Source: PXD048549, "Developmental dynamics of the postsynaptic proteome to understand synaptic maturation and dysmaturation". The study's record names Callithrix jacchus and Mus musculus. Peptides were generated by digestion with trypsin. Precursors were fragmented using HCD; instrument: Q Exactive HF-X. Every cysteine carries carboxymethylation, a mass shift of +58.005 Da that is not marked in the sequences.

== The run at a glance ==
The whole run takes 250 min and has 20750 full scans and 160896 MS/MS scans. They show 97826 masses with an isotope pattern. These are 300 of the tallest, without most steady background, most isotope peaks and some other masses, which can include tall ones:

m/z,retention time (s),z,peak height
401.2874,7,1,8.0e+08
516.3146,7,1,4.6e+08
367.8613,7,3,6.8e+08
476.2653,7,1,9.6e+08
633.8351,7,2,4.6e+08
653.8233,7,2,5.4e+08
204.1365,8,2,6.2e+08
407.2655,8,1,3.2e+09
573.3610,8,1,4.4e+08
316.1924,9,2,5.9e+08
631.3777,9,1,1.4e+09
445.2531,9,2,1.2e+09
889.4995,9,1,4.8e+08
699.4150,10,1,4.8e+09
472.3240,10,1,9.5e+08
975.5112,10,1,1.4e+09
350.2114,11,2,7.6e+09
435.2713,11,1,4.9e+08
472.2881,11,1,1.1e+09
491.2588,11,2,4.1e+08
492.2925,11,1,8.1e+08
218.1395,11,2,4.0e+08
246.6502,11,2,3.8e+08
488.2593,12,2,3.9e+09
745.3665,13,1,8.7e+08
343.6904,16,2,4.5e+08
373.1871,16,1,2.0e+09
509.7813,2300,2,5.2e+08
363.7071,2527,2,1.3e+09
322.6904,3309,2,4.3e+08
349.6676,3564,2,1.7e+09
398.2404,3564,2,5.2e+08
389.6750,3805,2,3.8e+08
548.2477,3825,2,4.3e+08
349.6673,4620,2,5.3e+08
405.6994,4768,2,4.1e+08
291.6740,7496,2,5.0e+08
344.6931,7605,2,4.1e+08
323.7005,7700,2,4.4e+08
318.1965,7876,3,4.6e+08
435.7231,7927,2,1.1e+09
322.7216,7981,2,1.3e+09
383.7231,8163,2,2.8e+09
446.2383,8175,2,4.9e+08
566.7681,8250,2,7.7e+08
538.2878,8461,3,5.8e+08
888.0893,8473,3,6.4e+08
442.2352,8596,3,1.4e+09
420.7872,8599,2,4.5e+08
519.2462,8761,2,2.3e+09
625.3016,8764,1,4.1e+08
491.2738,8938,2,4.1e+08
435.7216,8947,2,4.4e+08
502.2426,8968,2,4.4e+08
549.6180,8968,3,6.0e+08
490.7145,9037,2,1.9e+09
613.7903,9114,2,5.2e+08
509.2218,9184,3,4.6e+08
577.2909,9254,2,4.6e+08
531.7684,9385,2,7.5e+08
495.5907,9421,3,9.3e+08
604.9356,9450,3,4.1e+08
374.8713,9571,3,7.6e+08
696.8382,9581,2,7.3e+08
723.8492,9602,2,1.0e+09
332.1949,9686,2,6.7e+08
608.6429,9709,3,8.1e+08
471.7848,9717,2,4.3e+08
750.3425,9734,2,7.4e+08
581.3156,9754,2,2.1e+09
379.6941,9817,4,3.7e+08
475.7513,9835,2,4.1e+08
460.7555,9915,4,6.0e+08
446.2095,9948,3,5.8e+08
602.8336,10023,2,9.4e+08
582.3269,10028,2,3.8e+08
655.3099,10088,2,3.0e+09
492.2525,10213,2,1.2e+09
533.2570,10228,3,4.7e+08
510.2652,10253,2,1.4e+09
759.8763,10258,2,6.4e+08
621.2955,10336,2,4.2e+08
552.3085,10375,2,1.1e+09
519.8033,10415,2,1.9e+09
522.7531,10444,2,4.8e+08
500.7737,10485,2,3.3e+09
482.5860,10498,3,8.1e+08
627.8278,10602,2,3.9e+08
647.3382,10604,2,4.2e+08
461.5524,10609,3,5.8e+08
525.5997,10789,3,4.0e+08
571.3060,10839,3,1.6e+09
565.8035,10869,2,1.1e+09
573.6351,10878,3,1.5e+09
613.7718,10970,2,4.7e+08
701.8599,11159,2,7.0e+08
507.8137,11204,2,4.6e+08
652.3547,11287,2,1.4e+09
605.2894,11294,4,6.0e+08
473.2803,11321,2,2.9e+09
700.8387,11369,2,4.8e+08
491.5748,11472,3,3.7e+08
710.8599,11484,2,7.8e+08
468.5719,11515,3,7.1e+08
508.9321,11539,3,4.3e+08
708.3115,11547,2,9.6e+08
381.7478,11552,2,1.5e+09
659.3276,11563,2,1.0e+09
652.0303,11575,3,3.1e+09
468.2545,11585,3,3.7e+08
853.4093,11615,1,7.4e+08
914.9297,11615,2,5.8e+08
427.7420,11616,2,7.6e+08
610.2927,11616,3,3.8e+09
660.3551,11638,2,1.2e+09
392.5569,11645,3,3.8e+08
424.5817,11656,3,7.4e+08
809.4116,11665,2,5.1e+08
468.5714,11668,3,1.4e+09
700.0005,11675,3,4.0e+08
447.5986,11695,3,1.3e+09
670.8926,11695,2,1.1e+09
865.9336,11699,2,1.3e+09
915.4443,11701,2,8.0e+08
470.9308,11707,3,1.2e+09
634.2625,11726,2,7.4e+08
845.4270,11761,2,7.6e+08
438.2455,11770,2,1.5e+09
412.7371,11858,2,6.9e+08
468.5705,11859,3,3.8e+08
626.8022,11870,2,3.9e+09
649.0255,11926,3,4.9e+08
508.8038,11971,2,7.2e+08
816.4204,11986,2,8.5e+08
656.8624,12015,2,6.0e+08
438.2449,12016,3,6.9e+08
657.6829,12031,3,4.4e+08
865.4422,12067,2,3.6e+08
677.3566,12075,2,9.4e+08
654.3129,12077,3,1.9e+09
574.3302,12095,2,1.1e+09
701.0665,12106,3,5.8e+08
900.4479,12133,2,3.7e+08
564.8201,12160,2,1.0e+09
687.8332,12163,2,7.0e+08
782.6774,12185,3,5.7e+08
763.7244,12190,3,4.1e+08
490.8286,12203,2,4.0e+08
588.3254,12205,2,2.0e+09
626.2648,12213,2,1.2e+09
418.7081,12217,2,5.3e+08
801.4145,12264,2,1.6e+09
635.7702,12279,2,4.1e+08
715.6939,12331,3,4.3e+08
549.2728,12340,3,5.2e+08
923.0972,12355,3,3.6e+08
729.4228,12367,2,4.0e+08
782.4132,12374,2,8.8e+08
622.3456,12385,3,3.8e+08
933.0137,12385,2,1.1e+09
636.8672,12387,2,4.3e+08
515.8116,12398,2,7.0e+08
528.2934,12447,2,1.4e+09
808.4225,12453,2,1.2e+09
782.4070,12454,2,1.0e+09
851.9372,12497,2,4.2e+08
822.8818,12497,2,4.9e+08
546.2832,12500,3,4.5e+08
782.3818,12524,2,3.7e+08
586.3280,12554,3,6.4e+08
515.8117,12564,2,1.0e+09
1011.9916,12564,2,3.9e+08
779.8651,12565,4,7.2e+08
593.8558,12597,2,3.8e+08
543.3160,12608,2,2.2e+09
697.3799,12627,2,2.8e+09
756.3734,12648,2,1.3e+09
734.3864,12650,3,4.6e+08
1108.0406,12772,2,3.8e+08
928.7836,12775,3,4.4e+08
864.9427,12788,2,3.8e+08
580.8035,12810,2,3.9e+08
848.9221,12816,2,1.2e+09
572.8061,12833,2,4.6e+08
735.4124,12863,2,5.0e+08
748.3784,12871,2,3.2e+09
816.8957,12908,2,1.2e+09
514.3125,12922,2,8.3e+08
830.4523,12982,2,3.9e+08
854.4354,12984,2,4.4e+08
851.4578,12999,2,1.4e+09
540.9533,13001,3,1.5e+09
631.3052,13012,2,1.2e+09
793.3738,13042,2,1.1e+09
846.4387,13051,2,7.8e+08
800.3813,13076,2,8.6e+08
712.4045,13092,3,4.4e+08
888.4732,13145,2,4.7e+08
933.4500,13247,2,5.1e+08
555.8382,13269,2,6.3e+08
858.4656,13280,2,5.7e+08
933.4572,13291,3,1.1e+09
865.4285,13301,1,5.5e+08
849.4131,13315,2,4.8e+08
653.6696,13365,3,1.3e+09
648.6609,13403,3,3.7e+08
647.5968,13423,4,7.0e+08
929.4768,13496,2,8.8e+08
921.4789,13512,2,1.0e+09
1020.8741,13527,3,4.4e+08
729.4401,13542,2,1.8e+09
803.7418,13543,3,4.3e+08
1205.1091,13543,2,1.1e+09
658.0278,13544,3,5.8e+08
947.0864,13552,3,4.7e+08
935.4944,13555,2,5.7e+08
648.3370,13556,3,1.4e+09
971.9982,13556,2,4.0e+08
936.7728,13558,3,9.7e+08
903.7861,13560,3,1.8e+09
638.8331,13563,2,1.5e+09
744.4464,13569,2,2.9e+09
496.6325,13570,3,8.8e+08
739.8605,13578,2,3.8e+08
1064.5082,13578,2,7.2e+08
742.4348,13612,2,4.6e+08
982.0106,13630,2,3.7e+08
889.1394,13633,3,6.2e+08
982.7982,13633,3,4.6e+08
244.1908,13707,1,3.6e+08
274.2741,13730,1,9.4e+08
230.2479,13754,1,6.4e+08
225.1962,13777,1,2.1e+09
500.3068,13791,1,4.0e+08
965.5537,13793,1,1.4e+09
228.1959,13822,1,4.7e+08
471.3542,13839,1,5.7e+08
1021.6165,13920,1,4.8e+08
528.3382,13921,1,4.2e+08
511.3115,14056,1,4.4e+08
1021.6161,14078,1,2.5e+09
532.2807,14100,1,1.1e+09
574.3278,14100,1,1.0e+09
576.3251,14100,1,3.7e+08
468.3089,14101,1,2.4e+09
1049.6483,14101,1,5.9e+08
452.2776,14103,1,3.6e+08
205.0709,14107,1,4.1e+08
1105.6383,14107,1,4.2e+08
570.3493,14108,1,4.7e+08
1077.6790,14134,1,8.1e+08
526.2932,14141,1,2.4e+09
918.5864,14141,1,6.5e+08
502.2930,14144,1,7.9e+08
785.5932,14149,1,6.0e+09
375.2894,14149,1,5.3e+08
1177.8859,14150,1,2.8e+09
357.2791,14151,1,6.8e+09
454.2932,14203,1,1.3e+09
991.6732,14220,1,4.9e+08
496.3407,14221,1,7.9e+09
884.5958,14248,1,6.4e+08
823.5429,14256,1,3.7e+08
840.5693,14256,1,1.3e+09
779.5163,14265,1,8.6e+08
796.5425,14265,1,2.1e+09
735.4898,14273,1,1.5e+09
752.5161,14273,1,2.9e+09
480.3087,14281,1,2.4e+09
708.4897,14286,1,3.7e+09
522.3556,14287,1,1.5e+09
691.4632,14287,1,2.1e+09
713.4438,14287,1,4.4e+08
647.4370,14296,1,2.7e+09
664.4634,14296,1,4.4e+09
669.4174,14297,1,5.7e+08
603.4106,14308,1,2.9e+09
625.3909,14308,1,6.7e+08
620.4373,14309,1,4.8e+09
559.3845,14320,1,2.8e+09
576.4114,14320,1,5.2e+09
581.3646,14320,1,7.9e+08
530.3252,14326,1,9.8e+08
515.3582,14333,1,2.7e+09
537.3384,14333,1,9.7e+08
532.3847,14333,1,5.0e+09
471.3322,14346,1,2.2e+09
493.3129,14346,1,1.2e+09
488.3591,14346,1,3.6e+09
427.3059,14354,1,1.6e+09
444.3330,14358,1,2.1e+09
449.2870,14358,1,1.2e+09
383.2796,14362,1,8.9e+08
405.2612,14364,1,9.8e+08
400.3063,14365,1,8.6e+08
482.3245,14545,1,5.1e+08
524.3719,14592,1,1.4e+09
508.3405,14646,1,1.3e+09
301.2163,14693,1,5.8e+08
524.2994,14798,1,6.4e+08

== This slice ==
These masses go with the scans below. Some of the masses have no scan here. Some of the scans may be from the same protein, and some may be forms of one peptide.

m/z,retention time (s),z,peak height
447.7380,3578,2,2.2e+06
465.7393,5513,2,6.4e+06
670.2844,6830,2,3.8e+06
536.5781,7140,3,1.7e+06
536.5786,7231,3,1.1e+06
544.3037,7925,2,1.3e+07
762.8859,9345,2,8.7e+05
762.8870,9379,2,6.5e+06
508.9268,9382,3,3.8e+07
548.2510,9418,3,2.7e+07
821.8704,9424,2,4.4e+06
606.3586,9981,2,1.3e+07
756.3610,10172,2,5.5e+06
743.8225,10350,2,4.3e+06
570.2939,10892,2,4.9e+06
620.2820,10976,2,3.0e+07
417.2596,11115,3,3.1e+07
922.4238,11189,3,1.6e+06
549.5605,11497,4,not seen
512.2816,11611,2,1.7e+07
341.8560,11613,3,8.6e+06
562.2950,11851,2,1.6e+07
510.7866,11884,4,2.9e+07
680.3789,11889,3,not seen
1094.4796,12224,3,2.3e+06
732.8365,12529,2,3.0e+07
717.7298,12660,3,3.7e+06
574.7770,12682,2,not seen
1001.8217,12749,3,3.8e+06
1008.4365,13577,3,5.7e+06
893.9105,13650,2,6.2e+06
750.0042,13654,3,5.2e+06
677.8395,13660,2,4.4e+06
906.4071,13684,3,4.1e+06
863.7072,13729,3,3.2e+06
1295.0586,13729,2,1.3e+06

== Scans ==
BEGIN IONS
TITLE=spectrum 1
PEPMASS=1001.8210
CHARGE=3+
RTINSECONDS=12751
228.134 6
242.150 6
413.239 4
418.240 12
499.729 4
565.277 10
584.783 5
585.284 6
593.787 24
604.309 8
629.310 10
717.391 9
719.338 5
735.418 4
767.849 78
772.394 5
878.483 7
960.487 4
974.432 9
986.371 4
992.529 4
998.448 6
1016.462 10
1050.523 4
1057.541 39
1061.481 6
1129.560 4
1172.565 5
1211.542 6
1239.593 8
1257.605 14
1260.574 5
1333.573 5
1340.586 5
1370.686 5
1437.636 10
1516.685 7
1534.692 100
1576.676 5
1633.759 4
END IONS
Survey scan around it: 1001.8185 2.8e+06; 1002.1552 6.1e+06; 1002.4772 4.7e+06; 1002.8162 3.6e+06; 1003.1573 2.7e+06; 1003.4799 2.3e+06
Interpretation: QVSVTNDGSQLGALVPPECGDLSESTTLK
How sure: highly likely
Next best: nothing close
Assigned peaks: 1534.692 y(14), 767.849 y(14)++, 1257.605 b(13), 1016.462 b(10), 1437.636 y(13), 1239.593 b(13)-H2O, 1516.685 y(14)-H2O, 878.483 y(8), 242.150 int. QL, 1211.542 y(11), 998.448 b(10)-H2O, 228.134 b(2), 1370.686 b(14), 1340.586 y(12), 1050.523 y(10), 1633.759 y(15)

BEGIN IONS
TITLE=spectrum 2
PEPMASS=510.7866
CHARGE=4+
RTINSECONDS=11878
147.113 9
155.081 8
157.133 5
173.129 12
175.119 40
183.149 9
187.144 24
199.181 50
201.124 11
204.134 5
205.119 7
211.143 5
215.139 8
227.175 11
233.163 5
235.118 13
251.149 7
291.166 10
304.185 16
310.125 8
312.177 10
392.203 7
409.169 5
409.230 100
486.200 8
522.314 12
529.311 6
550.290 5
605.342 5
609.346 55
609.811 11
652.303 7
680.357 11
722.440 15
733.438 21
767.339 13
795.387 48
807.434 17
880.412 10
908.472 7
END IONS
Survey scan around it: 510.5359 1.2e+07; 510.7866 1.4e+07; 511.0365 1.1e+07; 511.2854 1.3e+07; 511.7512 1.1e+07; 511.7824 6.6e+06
Interpretation: KPIGSLHPGLGCVLSLPHR at M+1
How sure: almost certain
Next best: nothing close
Assigned peaks: 409.230 y(3), 609.346 y(5), 175.119 y(1), 733.438 b(7), 807.434 b(16)-NH3++, 235.118 int. HP, 522.314 y(4), 173.129 int. SL-CO, 201.124 int. SL, 312.177 y(2), 183.149 int. PI-CO, 486.200 int. PGLGC, 155.081 int. PG, 392.203 y(3)-NH3, 251.149 int. LH, 205.119 y(3)++, 529.311 b(11)++, 211.143 int. PI, 605.342 int. PIGSLH

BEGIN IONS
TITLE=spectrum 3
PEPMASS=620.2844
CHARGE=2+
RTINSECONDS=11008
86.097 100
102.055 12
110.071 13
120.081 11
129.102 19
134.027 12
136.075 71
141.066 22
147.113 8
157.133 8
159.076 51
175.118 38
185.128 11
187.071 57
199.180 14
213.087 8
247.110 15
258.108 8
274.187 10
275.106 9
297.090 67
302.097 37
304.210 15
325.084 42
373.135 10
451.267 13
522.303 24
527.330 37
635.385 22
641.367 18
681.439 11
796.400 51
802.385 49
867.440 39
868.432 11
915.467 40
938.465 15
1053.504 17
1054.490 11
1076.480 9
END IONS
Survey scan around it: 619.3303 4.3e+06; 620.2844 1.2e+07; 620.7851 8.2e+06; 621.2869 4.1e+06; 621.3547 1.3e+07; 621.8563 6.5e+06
Interpretation: YCICNPGVVR
How sure: highly likely
Next best: nothing close
Assigned peaks: 86.097 immonium L/I, 136.075 immonium Y, 297.090 a(2), 802.385 y(7), 325.084 b(2), 915.467 y(8), 175.118 y(1), 527.330 y(5), 641.367 y(6), 247.110 int. CI-CO, 274.187 y(2), 1076.480 y(9), 275.106 int. CI

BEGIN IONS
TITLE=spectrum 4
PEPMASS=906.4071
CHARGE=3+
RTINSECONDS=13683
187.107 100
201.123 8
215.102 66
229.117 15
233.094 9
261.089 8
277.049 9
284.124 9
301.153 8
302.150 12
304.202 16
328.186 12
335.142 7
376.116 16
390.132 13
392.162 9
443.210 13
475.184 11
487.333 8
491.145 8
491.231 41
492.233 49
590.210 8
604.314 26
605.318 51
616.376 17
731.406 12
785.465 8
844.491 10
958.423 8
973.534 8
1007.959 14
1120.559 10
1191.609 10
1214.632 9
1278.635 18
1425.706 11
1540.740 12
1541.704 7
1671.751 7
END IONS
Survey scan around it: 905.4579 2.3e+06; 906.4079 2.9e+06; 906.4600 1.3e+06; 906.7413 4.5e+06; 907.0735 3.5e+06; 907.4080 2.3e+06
Interpretation: DVLDCVVDEMDFSAM(+15.99)ELDEALRK
How sure: about even
Next best: DVLDCVVDEMDFSSMELDEALRK, less likely
The evidence is split between these peptides.
Assigned peaks, taking the likeliest candidate: 187.107 a(2), 215.102 b(2), 1278.635 y(11), 616.376 y(5), 376.116 int. DCV, 229.117 int. LD, 1007.959 y(17)++, 390.132 int. LDC, 443.210 b(4), 731.406 y(6), 328.186 b(3), 1540.740 y(13), 475.184 int. DCVV, 1425.706 y(12), 1191.609 y(10), 1120.559 y(9), 844.491 y(7), 277.049 int. DC, 233.094 int. CV-CO, 1214.632 y(11)-CH4SO, 487.333 y(4), 491.145 int. DEMD, 958.423 y(16)++, 973.534 y(8), 201.123 int. LD-CO, 261.089 int. CV, 1671.751 y(14)

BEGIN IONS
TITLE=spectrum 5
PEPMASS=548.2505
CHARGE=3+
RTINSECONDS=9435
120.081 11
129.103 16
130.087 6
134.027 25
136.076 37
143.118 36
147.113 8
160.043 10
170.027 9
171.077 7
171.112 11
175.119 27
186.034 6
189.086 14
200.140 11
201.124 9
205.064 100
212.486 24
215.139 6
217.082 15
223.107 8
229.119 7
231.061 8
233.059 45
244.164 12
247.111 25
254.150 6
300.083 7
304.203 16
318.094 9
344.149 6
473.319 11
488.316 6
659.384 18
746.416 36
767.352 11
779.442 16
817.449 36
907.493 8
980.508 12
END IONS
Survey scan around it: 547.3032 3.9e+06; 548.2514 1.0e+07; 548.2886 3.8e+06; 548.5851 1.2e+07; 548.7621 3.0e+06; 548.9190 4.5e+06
Interpretation: ACLDDSYASGEGLKR
How sure: almost certain
Next best: nothing close
Assigned peaks: 205.064 a(2), 233.059 b(2), 136.076 immonium Y, 746.416 y(7), 817.449 y(8), 143.118 int. GL-CO, 175.119 y(1), 659.384 y(6), 980.508 y(9), 171.112 int. GL, 473.319 y(4), 200.140 y(3)-NH3++, 201.124 int. LD-CO, 318.094 int. DDS, 231.061 int. DD, 300.083 int. DDS-H2O, 229.119 int. LD

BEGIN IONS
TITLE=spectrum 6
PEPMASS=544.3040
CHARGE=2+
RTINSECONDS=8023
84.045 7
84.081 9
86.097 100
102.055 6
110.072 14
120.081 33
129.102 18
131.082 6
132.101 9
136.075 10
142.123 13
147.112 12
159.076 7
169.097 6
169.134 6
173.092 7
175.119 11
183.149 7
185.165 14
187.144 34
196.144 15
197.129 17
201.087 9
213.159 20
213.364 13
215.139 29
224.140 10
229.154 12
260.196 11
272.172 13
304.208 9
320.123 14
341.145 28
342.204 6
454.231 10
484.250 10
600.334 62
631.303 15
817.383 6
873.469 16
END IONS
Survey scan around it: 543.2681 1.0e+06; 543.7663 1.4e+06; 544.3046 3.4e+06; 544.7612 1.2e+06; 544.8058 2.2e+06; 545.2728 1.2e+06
Interpretation: LTSSVPGADIK
How sure: highly likely
Next best: nothing close
Assigned peaks: 86.097 immonium L/I, 600.334 y(6), 187.144 a(2), 215.139 b(2), 341.145 int. PGAD, 129.102 y(1)-H2O, 197.129 b(2)-H2O, 873.469 y(9), 147.112 y(1), 260.196 y(2), 454.231 int. PGADI, 84.081 immonium K-NH3

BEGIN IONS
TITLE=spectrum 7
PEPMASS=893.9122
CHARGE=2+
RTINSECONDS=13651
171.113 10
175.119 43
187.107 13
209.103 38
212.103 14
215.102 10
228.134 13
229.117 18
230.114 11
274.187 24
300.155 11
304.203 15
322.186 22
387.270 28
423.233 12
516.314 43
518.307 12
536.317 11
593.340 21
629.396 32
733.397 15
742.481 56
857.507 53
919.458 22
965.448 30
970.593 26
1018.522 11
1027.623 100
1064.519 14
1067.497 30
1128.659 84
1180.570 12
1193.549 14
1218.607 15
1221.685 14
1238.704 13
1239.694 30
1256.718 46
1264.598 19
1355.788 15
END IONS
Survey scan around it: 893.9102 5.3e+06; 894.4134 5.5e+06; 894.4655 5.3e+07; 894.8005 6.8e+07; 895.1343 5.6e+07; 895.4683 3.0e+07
Interpretation: SDFADAITELEDAFSR
How sure: about even
Next best: nothing close
Assigned peaks: 175.119 y(1), 1067.497 y(9), 1180.570 y(10)

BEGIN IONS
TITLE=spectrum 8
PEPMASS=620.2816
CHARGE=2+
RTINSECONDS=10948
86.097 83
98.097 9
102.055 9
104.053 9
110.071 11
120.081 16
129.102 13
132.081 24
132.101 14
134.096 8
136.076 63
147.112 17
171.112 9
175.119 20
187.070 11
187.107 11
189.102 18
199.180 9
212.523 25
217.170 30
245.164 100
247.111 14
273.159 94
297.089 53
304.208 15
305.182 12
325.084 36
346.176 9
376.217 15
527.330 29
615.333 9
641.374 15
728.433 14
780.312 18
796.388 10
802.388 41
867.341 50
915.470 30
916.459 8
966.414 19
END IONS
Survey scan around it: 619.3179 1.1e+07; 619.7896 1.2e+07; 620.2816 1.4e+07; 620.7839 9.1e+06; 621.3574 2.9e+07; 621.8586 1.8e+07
Same precursor as scan 3. The peaks in common include scan 3's b(2), y(1), y(5), y(6), y(7) and y(8).
Interpretation: YCICNPGVVR
How sure: almost certain
Next best: nothing close
Assigned peaks: 86.097 immonium L/I, 136.076 immonium Y, 297.089 a(2), 802.388 y(7), 325.084 b(2), 915.470 y(8), 527.330 y(5), 175.119 y(1), 641.374 y(6)

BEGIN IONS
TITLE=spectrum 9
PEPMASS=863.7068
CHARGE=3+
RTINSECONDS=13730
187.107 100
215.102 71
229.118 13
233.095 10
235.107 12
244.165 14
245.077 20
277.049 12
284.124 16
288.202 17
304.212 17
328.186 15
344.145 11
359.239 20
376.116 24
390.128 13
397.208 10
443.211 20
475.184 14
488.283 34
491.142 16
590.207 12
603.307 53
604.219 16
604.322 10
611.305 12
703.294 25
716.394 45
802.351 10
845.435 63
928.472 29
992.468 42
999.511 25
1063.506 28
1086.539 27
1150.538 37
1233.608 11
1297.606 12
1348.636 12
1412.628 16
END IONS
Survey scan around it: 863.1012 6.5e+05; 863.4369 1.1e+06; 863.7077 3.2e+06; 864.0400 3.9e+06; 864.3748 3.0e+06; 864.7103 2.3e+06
Interpretation: DVLDCVVDEMDFSAM(+15.99)ELDEALR
How sure: highly likely
Next best: DVLDCVVDEMDFSSMELDEALR, less likely
The evidence is split between these peptides.
Assigned peaks, taking the likeliest candidate: 187.107 a(2), 215.102 b(2), 845.435 y(7), 603.307 y(5), 716.394 y(6), 992.468 y(8), 1150.538 y(10), 488.283 y(4), 928.472 y(8)-CH4SO, 1063.506 y(9), 1086.539 y(10)-CH4SO, 703.294 b(6), 999.511 y(9)-CH4SO, 376.116 int. DCV, 359.239 y(3), 443.211 b(4), 245.077 int. DE, 288.202 y(2), 1412.628 y(12), 491.142 int. DEMD, 328.186 b(3), 475.184 int. DCVV, 229.118 int. LD, 1348.636 y(12)-CH4SO, 1297.606 y(11), 277.049 int. DC, 235.107 int. FS, 1233.608 y(11)-CH4SO, 344.145 int. VDE

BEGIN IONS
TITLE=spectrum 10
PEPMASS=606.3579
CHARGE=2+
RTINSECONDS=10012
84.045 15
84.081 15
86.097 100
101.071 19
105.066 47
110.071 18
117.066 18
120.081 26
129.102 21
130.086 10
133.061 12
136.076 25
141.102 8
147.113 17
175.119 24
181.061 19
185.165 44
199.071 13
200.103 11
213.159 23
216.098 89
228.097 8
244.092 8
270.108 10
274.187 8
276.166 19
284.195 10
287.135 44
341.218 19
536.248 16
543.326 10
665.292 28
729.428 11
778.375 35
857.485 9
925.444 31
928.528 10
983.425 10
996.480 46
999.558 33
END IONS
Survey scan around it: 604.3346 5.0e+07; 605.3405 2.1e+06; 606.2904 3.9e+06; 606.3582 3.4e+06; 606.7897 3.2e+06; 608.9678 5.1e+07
Interpretation: IVAAQQELLAR
How sure: almost certain
Next best: nothing close
Assigned peaks: 86.097 immonium L/I, 185.165 a(2), 999.558 y(9), 175.119 y(1), 213.159 b(2), 101.071 immonium Q, 84.045 immonium E-H2O, 729.428 y(6), 284.195 b(3), 928.528 y(8), 857.485 y(7)

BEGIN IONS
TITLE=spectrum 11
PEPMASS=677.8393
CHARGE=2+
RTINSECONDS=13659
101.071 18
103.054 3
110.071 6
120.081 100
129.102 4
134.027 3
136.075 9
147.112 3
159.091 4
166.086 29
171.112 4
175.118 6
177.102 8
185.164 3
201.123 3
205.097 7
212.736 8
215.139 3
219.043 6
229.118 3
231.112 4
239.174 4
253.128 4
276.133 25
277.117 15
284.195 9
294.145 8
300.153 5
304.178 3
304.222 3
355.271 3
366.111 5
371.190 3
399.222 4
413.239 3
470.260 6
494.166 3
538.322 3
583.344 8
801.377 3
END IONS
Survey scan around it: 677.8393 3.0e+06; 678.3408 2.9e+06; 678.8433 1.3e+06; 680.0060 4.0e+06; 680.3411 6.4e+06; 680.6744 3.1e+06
Interpretation: IGLVEALCGFQF
How sure: highly likely
Next best: nothing close
Assigned peaks: 120.081 immonium F, 166.086 y(1), 276.133 y(2)-H2O, 101.071 immonium Q, 277.117 y(2)-NH3, 284.195 b(3), 294.145 y(2), 583.344 b(6), 177.102 int. GF-CO, 205.097 int. GF, 219.043 int. CG, 366.111 int. CGF, 300.153 int. VEA, 171.112 b(2), 399.222 int. GLVE, 229.118 int. VE, 201.123 int. VE-CO, 494.166 int. CGFQ, 413.239 int. LVEA

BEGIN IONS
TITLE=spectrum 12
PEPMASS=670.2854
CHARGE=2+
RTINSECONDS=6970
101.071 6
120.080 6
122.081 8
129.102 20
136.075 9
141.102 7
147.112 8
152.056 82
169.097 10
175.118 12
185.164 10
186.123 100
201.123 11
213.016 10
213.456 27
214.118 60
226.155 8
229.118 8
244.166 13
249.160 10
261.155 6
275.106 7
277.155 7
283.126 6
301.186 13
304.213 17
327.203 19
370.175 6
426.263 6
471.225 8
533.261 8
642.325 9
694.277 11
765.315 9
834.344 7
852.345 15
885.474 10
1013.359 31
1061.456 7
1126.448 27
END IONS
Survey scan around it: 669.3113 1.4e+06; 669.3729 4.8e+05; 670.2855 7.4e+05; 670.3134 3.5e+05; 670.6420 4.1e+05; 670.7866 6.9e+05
Interpretation: NVLCSACSGQGGK
How sure: almost certain
Next best: nothing close
Assigned peaks: 186.123 a(2), 214.118 b(2), 1013.359 y(10), 1126.448 y(11), 129.102 y(1)-H2O, 327.203 b(3), 852.345 y(9), 694.277 y(7), 765.315 y(8), 533.261 y(6), 147.112 y(1), 275.106 int. LC, 834.344 y(9)-H2O, 261.155 y(3), 101.071 immonium Q

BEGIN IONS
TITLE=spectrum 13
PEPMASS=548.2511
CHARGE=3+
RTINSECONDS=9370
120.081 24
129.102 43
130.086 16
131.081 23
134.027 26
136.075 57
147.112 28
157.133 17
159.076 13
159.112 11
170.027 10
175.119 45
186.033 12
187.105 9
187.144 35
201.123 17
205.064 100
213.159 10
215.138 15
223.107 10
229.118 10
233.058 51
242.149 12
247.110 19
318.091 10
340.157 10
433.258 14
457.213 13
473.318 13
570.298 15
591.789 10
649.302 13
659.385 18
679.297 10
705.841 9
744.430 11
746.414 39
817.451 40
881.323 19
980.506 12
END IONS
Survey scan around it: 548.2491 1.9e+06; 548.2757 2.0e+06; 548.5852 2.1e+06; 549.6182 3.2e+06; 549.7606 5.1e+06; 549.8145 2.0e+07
Same precursor as scan 5. Recurring here: scan 5's b(2), y(1), y(4), y(6), y(7), y(8) and y(9).
Interpretation: ACLDDSYASGEGLKR
How sure: almost certain
Next best: nothing close
Assigned peaks: 205.064 a(2), 136.075 immonium Y, 233.058 b(2), 175.119 y(1), 817.451 y(8), 746.414 y(7), 131.081 int. AS-CO, 659.385 y(6), 201.123 int. LD-CO, 649.302 y(12)++, 473.318 y(4), 159.076 int. AS, 980.506 y(9), 318.091 int. DDS, 229.118 int. LD, 591.789 y(11)++, 705.841 y(13)++

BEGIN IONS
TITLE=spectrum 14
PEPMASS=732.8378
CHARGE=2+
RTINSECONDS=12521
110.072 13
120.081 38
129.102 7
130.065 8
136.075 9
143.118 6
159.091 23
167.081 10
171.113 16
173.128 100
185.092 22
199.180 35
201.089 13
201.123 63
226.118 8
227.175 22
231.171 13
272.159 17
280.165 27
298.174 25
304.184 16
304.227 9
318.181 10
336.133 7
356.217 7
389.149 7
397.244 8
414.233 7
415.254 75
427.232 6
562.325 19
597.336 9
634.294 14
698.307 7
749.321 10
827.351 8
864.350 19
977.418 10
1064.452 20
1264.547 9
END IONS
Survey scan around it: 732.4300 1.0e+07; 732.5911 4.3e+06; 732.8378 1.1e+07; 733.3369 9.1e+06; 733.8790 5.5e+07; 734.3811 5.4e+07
Interpretation: SLAESIDDALNCR
How sure: almost certain
Next best: nothing close
Assigned peaks: 173.128 a(2), 201.123 b(2), 1064.452 y(9), 864.350 y(7), 272.159 b(3), 634.294 y(5), 977.418 y(8), 749.321 y(6), 1264.547 y(11), 336.133 y(2), 389.149 int. LNC

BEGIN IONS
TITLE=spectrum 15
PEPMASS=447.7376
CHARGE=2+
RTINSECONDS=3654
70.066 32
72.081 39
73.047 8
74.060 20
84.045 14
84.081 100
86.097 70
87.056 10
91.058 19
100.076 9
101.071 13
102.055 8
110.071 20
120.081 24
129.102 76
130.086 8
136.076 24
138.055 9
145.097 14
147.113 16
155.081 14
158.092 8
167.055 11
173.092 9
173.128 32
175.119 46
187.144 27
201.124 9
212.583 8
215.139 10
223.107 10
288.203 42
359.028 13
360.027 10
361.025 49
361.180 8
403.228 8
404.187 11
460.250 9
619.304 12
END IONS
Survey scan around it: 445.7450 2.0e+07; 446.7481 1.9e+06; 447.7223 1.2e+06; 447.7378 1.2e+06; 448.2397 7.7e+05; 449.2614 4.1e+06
Interpretation: KFTDDLR
How sure: almost certain
Next best: nothing close
Assigned peaks: 84.081 immonium K-NH3, 86.097 immonium L/I, 175.119 y(1), 288.203 y(2), 120.081 immonium F, 74.060 immonium T, 619.304 y(5), 158.092 y(1)-NH3, 403.228 y(3)

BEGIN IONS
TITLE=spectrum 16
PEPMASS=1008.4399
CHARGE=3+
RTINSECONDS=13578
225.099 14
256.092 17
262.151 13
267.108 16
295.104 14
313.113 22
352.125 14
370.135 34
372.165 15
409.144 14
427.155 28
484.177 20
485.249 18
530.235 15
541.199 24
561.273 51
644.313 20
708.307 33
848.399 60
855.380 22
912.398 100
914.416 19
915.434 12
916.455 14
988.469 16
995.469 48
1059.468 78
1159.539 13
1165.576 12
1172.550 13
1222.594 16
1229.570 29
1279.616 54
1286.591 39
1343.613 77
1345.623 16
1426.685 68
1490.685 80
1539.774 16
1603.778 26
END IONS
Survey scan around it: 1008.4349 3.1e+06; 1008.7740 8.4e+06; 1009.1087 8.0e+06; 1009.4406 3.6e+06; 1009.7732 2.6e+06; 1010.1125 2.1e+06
Interpretation: EGSGGGGGM(+15.99)DDIFSHIFGGGLFGFM(+15.99)GNQSR
How sure: highly likely
Next best: nothing close
Assigned peaks: 912.398 y(8), 1490.685 y(14), 1059.468 y(9), 1343.613 y(13), 1426.685 y(14)-CH4SO, 848.399 y(8)-CH4SO, 1279.616 y(13)-CH4SO, 561.273 y(5), 995.469 y(9)-CH4SO, 1286.591 y(12), 370.135 b(5)-H2O, 708.307 y(6), 1229.570 y(11), 427.155 b(6)-H2O, 1603.778 y(15), 541.199 b(8)-H2O, 855.380 y(7), 313.113 b(4)-H2O, 484.177 b(7)-H2O, 644.313 y(6)-CH4SO, 485.249 int. IFSH, 256.092 b(3)-H2O, 1539.774 y(15)-CH4SO, 1222.594 y(12)-CH4SO, 372.165 int. FSH, 530.235 y(9)++, 225.099 int. SH, 262.151 y(2), 1159.539 y(21)++, 1172.550 y(10), 1165.576 y(11)-CH4SO

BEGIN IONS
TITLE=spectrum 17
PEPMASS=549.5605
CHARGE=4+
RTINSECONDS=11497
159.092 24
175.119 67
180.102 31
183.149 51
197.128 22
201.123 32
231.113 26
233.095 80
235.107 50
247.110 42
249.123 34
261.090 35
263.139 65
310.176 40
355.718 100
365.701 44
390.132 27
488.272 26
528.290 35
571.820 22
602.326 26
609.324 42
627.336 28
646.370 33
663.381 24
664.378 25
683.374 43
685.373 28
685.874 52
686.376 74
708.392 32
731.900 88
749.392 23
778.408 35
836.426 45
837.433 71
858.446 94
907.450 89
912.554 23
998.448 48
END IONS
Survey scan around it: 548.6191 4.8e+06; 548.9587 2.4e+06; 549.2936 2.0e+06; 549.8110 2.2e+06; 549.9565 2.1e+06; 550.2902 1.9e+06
Interpretation: KPIGSLHPGLGCVLSLPHRR
How sure: about even
Next best: nothing close
Assigned peaks: 731.900 y(13)++, 175.119 y(1), 683.374 y(12)++, 488.272 y(13)+++

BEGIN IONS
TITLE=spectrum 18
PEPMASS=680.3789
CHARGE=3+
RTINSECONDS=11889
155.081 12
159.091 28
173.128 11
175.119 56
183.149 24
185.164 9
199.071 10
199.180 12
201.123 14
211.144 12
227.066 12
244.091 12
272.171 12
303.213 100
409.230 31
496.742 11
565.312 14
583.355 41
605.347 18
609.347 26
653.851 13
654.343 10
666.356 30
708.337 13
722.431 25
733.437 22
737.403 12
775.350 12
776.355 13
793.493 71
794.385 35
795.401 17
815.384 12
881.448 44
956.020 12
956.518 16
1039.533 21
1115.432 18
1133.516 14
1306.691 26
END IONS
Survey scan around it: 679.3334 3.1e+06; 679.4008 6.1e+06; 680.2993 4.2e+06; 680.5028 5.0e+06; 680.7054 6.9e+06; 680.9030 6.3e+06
Interpretation: KPIGSLHPGLGCVLSLPHR
How sure: highly likely
Next best: nothing close
Assigned peaks: 175.119 y(1), 409.230 y(3), 1306.691 y(12), 609.347 y(5), 722.431 y(6), 733.437 b(7), 1039.533 y(9), 956.518 y(18)++ 13C, 653.851 y(12)++, 956.020 y(18)++

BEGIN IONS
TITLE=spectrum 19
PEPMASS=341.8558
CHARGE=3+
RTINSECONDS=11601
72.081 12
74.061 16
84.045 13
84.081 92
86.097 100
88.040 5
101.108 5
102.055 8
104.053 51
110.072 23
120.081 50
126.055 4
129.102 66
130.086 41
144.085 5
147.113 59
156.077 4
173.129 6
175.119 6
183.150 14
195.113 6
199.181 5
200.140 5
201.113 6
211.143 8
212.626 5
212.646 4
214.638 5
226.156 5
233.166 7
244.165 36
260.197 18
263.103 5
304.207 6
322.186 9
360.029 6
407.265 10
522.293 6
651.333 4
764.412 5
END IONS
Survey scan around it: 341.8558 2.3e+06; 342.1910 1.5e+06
Interpretation: MKLEDFIK
How sure: almost certain
Next best: nothing close
Assigned peaks: 86.097 immonium L/I, 84.081 immonium K-NH3, 129.102 y(1)-H2O, 147.113 y(1), 104.053 immonium M, 120.081 immonium F, 130.086 y(1)-NH3, 260.197 y(2), 74.061 y(1)++, 84.045 immonium E-H2O, 407.265 y(3), 102.055 immonium E, 522.293 y(4), 263.103 int. DF, 88.040 immonium D, 764.412 y(6), 101.108 immonium K, 651.333 y(5)

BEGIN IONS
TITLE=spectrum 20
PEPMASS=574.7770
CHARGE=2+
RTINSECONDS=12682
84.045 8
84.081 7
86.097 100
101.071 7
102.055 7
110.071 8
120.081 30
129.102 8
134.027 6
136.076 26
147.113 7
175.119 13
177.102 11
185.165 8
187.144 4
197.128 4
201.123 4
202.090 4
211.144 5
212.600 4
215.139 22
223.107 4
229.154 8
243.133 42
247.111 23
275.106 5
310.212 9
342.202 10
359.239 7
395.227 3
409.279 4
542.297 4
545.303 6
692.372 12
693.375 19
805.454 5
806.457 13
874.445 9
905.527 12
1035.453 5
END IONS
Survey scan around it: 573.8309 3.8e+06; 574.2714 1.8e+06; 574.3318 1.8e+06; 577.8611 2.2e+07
Interpretation: LCGFQFTFK
How sure: more likely than not
Next best: nothing close
Assigned peaks: 86.097 immonium L/I, 120.081 immonium F, 247.111 a(2), 874.445 y(7), 129.102 y(1)-H2O, 84.045 immonium Q-NH3, 101.071 immonium Q, 147.113 y(1), 84.081 immonium K-NH3, 1035.453 y(8), 275.106 b(2), 542.297 y(4), 395.227 y(3)

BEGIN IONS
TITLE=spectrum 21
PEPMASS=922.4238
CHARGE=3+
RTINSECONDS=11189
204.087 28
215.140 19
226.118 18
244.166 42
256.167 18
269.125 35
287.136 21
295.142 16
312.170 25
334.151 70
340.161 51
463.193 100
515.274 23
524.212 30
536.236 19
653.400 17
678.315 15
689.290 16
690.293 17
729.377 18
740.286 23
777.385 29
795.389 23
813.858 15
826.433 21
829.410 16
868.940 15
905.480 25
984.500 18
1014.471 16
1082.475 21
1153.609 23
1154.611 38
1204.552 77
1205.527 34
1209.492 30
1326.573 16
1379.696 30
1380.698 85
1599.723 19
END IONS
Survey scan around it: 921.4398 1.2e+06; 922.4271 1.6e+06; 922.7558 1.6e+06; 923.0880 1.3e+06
Interpretation: AGGTAPDYWALAHKEDKVDTDTSCR
How sure: highly likely
Next best: nothing close
Assigned peaks: 1204.552 y(20)++, 340.161 b(5)-H2O, 269.125 b(4)-H2O, 524.212 y(4), 740.286 y(6), 287.136 b(4), 1082.475 y(9), 256.167 int. ALA, 1326.573 y(11)

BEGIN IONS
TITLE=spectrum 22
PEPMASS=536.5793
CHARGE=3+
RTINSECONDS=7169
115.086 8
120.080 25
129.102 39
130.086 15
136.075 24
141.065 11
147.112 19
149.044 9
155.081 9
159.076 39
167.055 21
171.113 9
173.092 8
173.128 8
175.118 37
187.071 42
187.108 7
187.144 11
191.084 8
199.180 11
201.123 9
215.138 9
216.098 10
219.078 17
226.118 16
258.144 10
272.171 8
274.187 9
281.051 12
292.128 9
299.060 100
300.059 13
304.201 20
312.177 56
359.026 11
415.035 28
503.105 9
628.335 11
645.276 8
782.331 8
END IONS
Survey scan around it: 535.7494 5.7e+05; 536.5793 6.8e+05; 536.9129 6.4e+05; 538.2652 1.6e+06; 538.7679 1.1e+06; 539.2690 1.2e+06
Interpretation: DAEPQTALHSMDHR
How sure: highly likely
Next best: nothing close
Assigned peaks: 312.177 y(2), 187.071 b(2), 159.076 a(2), 175.118 y(1), 782.331 y(6), 645.276 y(5)

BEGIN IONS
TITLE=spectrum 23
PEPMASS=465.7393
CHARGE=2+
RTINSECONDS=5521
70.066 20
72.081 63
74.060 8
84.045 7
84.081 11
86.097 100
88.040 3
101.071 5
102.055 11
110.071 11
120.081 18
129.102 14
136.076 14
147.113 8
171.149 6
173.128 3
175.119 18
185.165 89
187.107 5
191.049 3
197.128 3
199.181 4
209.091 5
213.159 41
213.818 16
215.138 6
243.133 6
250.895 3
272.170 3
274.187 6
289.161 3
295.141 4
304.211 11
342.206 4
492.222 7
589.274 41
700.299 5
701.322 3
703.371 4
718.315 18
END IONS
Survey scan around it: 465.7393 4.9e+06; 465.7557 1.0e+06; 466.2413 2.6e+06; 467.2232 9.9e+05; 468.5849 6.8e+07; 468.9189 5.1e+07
Interpretation: VIEPGCVR
How sure: almost certain
Next best: nothing close
Assigned peaks: 86.097 immonium L/I, 185.165 a(2), 72.081 immonium V, 589.274 y(5), 213.159 b(2), 70.066 immonium P, 718.315 y(6), 175.119 y(1), 102.055 immonium E, 84.045 immonium E-H2O, 492.222 y(4), 274.187 y(2), 243.133 int. IE, 215.138 int. IE-CO, 295.141 y(5)++

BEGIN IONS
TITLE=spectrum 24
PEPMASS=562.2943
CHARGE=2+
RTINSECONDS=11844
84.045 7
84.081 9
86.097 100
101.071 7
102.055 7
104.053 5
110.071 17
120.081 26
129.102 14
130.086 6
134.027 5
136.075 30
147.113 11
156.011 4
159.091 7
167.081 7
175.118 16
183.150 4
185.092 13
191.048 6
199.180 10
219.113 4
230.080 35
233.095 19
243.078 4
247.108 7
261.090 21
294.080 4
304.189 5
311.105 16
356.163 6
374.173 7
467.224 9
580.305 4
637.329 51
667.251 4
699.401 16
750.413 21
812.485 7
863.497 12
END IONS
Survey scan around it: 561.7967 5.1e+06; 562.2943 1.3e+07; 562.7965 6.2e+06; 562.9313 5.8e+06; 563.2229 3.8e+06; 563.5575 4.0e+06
Interpretation: EMLIGIYER
How sure: almost certain
Next best: nothing close
Assigned peaks: 86.097 immonium L/I, 637.329 y(5), 136.075 immonium Y, 261.090 b(2), 750.413 y(6), 233.095 a(2), 175.118 y(1), 863.497 y(7), 467.224 y(3), 84.045 immonium E-H2O, 374.173 b(3), 102.055 a(1), 356.163 b(3)-H2O, 104.053 immonium M, 580.305 y(4), 243.078 b(2)-H2O

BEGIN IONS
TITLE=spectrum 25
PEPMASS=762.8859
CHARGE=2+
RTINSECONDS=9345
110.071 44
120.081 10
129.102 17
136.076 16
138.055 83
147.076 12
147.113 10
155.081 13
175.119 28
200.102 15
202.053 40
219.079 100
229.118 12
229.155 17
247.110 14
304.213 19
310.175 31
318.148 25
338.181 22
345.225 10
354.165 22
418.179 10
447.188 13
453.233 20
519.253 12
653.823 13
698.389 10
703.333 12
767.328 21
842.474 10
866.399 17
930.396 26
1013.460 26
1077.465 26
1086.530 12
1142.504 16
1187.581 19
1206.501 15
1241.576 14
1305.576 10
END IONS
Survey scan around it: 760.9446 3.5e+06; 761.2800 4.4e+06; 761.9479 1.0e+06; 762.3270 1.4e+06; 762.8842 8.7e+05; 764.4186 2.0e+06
Interpretation: SLHTEDTPALDVAR
How sure: highly likely
Next best: nothing close
Assigned peaks: 110.071 immonium H, 175.119 y(1), 338.181 b(3), 1187.581 y(11), 653.823 y(12)-H2O++, 1086.530 y(10), 842.474 y(8), 345.225 y(3)

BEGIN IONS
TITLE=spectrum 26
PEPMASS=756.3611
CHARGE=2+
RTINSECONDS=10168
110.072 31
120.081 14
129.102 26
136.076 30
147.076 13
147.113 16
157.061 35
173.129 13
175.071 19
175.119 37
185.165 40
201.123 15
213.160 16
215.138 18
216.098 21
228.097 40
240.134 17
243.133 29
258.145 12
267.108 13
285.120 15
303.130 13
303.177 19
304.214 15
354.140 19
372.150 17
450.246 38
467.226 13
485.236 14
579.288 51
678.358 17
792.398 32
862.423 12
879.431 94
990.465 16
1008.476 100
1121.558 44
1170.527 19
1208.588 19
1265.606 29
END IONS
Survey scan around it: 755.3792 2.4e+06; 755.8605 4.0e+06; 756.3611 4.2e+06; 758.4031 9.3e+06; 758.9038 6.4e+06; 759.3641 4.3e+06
Interpretation: SSAGSLESNVEFQR at M+1
How sure: almost certain
Next best: nothing close
Assigned peaks: 1008.476 y(8), 879.431 y(7), 579.288 y(4), 1121.558 y(9), 228.097 b(3)-H2O, 450.246 y(3), 175.119 y(1), 157.061 b(2)-H2O, 792.398 y(6), 243.133 int. LE, 1265.606 y(11), 216.098 int. SAG, 1208.588 y(10), 175.071 b(2), 303.177 y(2), 215.138 int. LE-CO, 240.134 int. GSL-H2O, 372.150 b(5)-H2O, 678.358 y(5), 990.465 y(8)-H2O, 285.120 b(4)-H2O, 201.123 int. SL, 120.081 immonium F, 485.236 b(6)-H2O, 147.076 a(2), 303.130 b(4), 173.129 int. SL-CO, 258.145 int. GSL

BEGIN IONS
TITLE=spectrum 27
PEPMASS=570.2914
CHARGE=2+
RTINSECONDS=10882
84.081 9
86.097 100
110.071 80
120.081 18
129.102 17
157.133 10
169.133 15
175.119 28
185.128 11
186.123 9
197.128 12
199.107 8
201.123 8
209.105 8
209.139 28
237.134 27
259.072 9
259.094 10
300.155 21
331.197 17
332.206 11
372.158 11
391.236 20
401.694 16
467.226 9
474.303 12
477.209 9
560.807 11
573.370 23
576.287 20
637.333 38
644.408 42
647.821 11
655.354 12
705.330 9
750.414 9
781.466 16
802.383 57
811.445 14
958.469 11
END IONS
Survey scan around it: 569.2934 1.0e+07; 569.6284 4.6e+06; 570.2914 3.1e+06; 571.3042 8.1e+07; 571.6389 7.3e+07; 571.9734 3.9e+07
Compared with scan 24, the neutral mass is about 15.99 Da heavier. The peaks in common include scan 24's y(1), y(3), y(5) and y(6).
Interpretation: EM(+15.99)LIGIYER
How sure: almost certain
Next best: nothing close
Assigned peaks: 86.097 immonium L/I, 637.333 y(5), 175.119 y(1), 655.354 b(6)-H2O, 372.158 b(3)-H2O, 259.072 b(2)-H2O, 467.226 y(3), 750.414 y(6)

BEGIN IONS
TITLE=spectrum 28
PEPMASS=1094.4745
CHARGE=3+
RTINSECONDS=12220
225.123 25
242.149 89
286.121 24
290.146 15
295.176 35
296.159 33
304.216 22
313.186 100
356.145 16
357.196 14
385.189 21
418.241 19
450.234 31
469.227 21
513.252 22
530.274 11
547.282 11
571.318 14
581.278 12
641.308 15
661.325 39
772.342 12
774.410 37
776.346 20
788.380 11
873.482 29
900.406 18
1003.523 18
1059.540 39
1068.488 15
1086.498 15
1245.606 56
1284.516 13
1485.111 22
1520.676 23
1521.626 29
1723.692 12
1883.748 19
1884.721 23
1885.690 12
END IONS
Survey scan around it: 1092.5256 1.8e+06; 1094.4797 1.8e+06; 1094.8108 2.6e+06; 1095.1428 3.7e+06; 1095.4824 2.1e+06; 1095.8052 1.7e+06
Interpretation: QLAPGMVQQMQSVCSDCNGEGEVINEKDR
How sure: highly likely
Next best: nothing close
Assigned peaks: 313.186 b(3), 242.149 b(2), 1245.606 y(11), 661.325 y(5), 1059.540 y(9), 774.410 y(6), 295.176 b(3)-H2O, 296.159 b(3)-NH3, 450.234 b(5)-NH3, 873.482 y(7), 225.123 b(2)-NH3, 286.121 int. PGM, 1520.676 y(13), 1485.111 y(26)++, 513.252 int. PGMVQ, 385.189 int. PGMV, 1883.748 y(16), 418.241 y(3), 641.308 int. PGMVQQ, 290.146 y(2), 1284.516 y(22)-NH3++, 581.278 b(6)-NH3, 530.274 y(9)++, 547.282 y(4)

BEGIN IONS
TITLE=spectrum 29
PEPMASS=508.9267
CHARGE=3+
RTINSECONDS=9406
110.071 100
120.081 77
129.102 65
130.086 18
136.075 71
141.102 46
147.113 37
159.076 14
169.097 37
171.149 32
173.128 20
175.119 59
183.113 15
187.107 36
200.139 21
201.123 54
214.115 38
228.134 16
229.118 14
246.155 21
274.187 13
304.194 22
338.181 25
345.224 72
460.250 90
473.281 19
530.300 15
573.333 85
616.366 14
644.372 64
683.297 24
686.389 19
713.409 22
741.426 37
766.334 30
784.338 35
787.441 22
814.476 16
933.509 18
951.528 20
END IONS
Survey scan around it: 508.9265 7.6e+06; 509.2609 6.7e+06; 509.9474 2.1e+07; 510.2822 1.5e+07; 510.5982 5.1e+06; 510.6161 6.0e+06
Same neutral mass as scan 25, in a different charge state. Shared peaks include scan 25's b(3), y(1) and y(3).
Interpretation: SLHTEDTPALDVAR
How sure: almost certain
Next best: nothing close
Assigned peaks: 110.071 immonium H, 460.250 y(4), 573.333 y(5), 345.224 y(3), 644.372 y(6), 175.119 y(1), 201.123 b(2), 141.102 int. PA-CO, 169.097 int. PA, 741.426 y(7), 784.338 b(7), 766.334 b(7)-H2O, 338.181 b(3), 683.297 b(6), 246.155 y(2), 173.128 a(2), 183.113 b(2)-H2O, 229.118 int. LD

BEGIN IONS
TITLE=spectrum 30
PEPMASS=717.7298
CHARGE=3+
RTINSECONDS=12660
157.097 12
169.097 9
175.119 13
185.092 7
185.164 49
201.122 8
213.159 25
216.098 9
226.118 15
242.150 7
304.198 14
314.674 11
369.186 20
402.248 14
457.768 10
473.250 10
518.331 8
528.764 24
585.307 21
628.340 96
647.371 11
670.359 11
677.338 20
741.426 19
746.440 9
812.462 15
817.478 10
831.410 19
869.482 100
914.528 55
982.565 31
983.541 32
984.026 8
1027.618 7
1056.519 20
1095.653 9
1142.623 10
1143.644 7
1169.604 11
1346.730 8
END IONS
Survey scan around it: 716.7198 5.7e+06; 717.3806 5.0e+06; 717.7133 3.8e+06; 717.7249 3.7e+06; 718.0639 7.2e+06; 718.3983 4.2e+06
Interpretation: RPDPGPGPGPQLLGAIPELGGR
How sure: almost certain
Next best: nothing close
Assigned peaks: 869.482 y(9), 628.340 y(6), 982.565 y(10), 528.764 b(11)++, 585.307 b(12)++, 1056.519 b(11), 677.338 b(7), 369.186 b(3), 741.426 y(7), 831.410 b(9), 812.462 y(8), 226.118 int. PQ, 402.248 y(4), 175.119 y(1), 314.674 y(6)++, 670.359 b(14)++, 1169.604 b(12), 1095.653 y(11), 242.150 int. QL

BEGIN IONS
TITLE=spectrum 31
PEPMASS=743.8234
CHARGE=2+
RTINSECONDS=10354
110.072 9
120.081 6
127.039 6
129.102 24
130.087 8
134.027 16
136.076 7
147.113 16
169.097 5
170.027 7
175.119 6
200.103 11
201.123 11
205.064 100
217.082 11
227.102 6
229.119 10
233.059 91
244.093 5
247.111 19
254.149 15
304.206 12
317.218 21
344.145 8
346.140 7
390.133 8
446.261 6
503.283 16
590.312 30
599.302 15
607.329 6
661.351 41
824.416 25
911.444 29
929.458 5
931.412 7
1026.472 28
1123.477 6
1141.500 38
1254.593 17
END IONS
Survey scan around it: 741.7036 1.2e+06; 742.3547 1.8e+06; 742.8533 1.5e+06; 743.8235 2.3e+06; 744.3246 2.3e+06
Against scan 5, the neutral mass is about 156.10 Da lighter. The peaks in common include that scan's b(2). Moved by the same mass: scan 5's y(4) to 317.218 (y(3) here), y(6) to 503.283 (y(5) here), y(7) to 590.312 (y(6) here), y(8) to 661.351 (y(7) here), y(9) to 824.416 (y(8) here).
Interpretation: ACLDDSYASGEGLK
How sure: almost certain
Next best: nothing close
Assigned peaks: 205.064 a(2), 233.059 b(2), 661.351 y(7), 1141.500 y(11), 590.312 y(6), 911.444 y(9), 1026.472 y(10), 824.416 y(8), 129.102 y(1)-H2O, 317.218 y(3), 1254.593 y(12), 503.283 y(5), 147.113 y(1), 201.123 int. LD-CO, 229.119 int. LD, 344.145 int. LDD, 390.133 int. CLD, 130.087 y(1)-NH3, 136.076 immonium Y, 346.140 b(3), 446.261 y(4), 244.093 int. GEG

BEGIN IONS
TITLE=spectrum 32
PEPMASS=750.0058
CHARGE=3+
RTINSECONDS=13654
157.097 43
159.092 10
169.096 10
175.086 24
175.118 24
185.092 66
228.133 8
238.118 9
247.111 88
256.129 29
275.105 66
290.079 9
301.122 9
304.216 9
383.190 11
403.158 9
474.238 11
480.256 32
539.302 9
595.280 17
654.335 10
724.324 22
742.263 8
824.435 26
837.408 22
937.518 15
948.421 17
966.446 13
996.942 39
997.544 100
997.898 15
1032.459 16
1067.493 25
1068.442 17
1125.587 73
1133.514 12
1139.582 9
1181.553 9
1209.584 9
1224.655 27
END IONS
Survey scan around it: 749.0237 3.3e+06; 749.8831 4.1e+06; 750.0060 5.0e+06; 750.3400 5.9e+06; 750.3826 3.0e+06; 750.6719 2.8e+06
Interpretation: SPAPSSDFADAITELEDAFSR plus a sodium ion in place of a proton (+21.982 Da), site not determined
How sure: highly likely
Next best: nothing close
Assigned peaks: 185.092 b(2), 157.097 a(2), 996.942 y(18)++, 480.256 y(4), 256.129 b(3), 1067.493 y(9), 175.118 y(1), 724.324 y(6), 837.408 y(7), 595.280 y(5), 948.421 y(17)++, 1032.459 y(19)++, 966.446 y(8), 169.096 int. PA, 238.118 b(3)-H2O, 228.133 a(3)

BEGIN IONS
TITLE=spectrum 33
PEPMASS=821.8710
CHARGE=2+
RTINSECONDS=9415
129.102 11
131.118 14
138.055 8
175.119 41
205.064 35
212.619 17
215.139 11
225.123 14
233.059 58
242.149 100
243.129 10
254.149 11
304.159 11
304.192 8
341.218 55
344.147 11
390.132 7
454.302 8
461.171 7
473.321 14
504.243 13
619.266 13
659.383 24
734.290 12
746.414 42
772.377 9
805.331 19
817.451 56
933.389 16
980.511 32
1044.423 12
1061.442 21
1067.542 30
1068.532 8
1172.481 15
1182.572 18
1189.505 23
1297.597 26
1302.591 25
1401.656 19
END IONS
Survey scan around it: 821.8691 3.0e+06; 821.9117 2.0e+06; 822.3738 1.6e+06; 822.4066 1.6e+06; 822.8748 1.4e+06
Same neutral mass as scan 5, at another charge and at about the same time. Shared peaks include scan 5's b(2), y(1), y(4), y(6), y(7), y(8) and y(9).
Interpretation: ACLDDSYASGEGLKR
How sure: almost certain
Next best: nothing close
Assigned peaks: 233.059 b(2), 817.451 y(8), 746.414 y(7), 175.119 y(1), 205.064 a(2), 980.511 y(9), 1067.542 y(10), 1297.597 y(12), 659.383 y(6), 1182.572 y(11), 473.321 y(4), 344.147 int. LDD, 390.132 int. CLD, 461.171 b(4)
Another precursor seems to contribute: IQVLQQQADDAEER [z=2] - 242.149 b(2), 304.159 y(2), 341.218 b(3), 454.302 b(4), 504.243 y(4), 619.266 y(5), 734.290 y(6), 805.331 y(7), 933.389 y(8), 1061.442 y(9), 1189.505 y(10), 1302.591 y(11), 1401.656 y(12)

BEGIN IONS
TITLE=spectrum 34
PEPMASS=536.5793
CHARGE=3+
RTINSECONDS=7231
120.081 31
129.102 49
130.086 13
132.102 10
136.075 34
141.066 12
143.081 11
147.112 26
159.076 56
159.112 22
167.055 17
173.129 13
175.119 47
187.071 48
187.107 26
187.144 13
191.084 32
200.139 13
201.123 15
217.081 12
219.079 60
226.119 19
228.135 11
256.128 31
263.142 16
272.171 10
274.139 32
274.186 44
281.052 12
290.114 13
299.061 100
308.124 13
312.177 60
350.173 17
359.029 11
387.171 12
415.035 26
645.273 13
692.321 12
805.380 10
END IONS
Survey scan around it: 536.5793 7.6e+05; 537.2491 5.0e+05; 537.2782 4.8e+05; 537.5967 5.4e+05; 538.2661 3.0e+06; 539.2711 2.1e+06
The same precursor as scan 22. Recurring here: that scan's b(2), y(1), y(2) and y(5).
Interpretation: DAEPQTALHSMDHR
How sure: highly likely
Next best: nothing close
Assigned peaks: 312.177 y(2), 159.076 a(2), 187.071 b(2), 175.119 y(1), 645.273 y(5)

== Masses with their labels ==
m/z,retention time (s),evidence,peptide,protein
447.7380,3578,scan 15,KFTDDLR,IQSEC1
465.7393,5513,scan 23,VIEPGCVR,Dnaja2
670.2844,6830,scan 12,NVLCSACSGQGGK,Dnaja2
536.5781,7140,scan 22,DAEPQTALHSMDHR,IQSEC1
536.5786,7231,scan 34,DAEPQTALHSMDHR,IQSEC1
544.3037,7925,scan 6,LTSSVPGADIK,IQSEC1
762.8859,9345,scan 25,SLHTEDTPALDVAR,IQSEC1
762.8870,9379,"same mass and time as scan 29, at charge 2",SLHTEDTPALDVAR,IQSEC1
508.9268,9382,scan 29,SLHTEDTPALDVAR,IQSEC1
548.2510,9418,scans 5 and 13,ACLDDSYASGEGLKR,IQSEC1
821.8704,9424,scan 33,ACLDDSYASGEGLKR,IQSEC1
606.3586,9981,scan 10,IVAAQQELLAR,IQSEC1
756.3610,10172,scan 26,SSAGSLESNVEFQR at M+1,IQSEC1
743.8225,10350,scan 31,ACLDDSYASGEGLK,IQSEC1
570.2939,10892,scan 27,EM(+15.99)LIGIYER,IQSEC1
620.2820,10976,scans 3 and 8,YCICNPGVVR,IQSEC1
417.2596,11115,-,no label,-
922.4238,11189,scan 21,AGGTAPDYWALAHKEDKVDTDTSCR,IQSEC1
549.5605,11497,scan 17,KPIGSLHPGLGCVLSLPHRR (uncertain),"IQSEC1, if the peptide is right"
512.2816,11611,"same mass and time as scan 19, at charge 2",MKLEDFIK,IQSEC1
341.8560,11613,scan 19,MKLEDFIK,IQSEC1
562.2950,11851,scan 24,EMLIGIYER,IQSEC1
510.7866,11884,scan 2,KPIGSLHPGLGCVLSLPHR at M+1,IQSEC1
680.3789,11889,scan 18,KPIGSLHPGLGCVLSLPHR,IQSEC1
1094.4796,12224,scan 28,QLAPGMVQQMQSVCSDCNGEGEVINEKDR,Dnaja2
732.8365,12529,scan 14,SLAESIDDALNCR,IQSEC1
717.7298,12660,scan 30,RPDPGPGPGPQLLGAIPELGGR,IQSEC1
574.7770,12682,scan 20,LCGFQFTFK (uncertain),"Dnaja2, if the peptide is right"
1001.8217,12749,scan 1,QVSVTNDGSQLGALVPPECGDLSESTTLK,IQSEC1
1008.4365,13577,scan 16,EGSGGGGGM(+15.99)DDIFSHIFGGGLFGFM(+15.99)GNQSR,Dnaja2
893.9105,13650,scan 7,SDFADAITELEDAFSR (uncertain),"IQSEC1, if the peptide is right"
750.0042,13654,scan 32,"SPAPSSDFADAITELEDAFSR, carrying a sodium ion in place of a proton (+21.982 Da) at an undetermined site",IQSEC1
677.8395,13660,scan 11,IGLVEALCGFQF,Dnaja2
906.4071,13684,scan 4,DVLDCVVDEMDFSAM(+15.99)ELDEALRK (uncertain),"IQSEC1, if the peptide is right"
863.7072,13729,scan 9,DVLDCVVDEMDFSAM(+15.99)ELDEALR,IQSEC1
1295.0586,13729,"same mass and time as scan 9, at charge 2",DVLDCVVDEMDFSAM(+15.99)ELDEALR,IQSEC1

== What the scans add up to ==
- Scans 1, 2, 3, 5, 6, 8, 9, 10, 13, 14, 15, 18, 19, 21, 22, 24, 25, 26, 27, 29, 30, 31, 32, 33 and 34: 18 peptides of IQ motif and Sec7 domain ArfGEF 1 (IQSEC1, A0A5F4VRD8). These scans cover residues 21-31, 67-88, 290-339, 343-369, 372-385, 430-454, 682-703, 729-738, 771-778, 792-800, 827-845, 921-931, 946-952, 999-1013 and 1033-1046 of its 1057 residues. Scans 4, 7 and 17 may belong here too.
- Scans 11, 12, 16, 23 and 28: 5 peptides of DnaJ homolog subfamily A member 2 (Dnaja2, Q9QYJ0, Mus musculus). These scans cover residues 76-105, 140-152, 173-201, 273-284 and 303-310 of its 412 residues. Scan 20 may belong here too.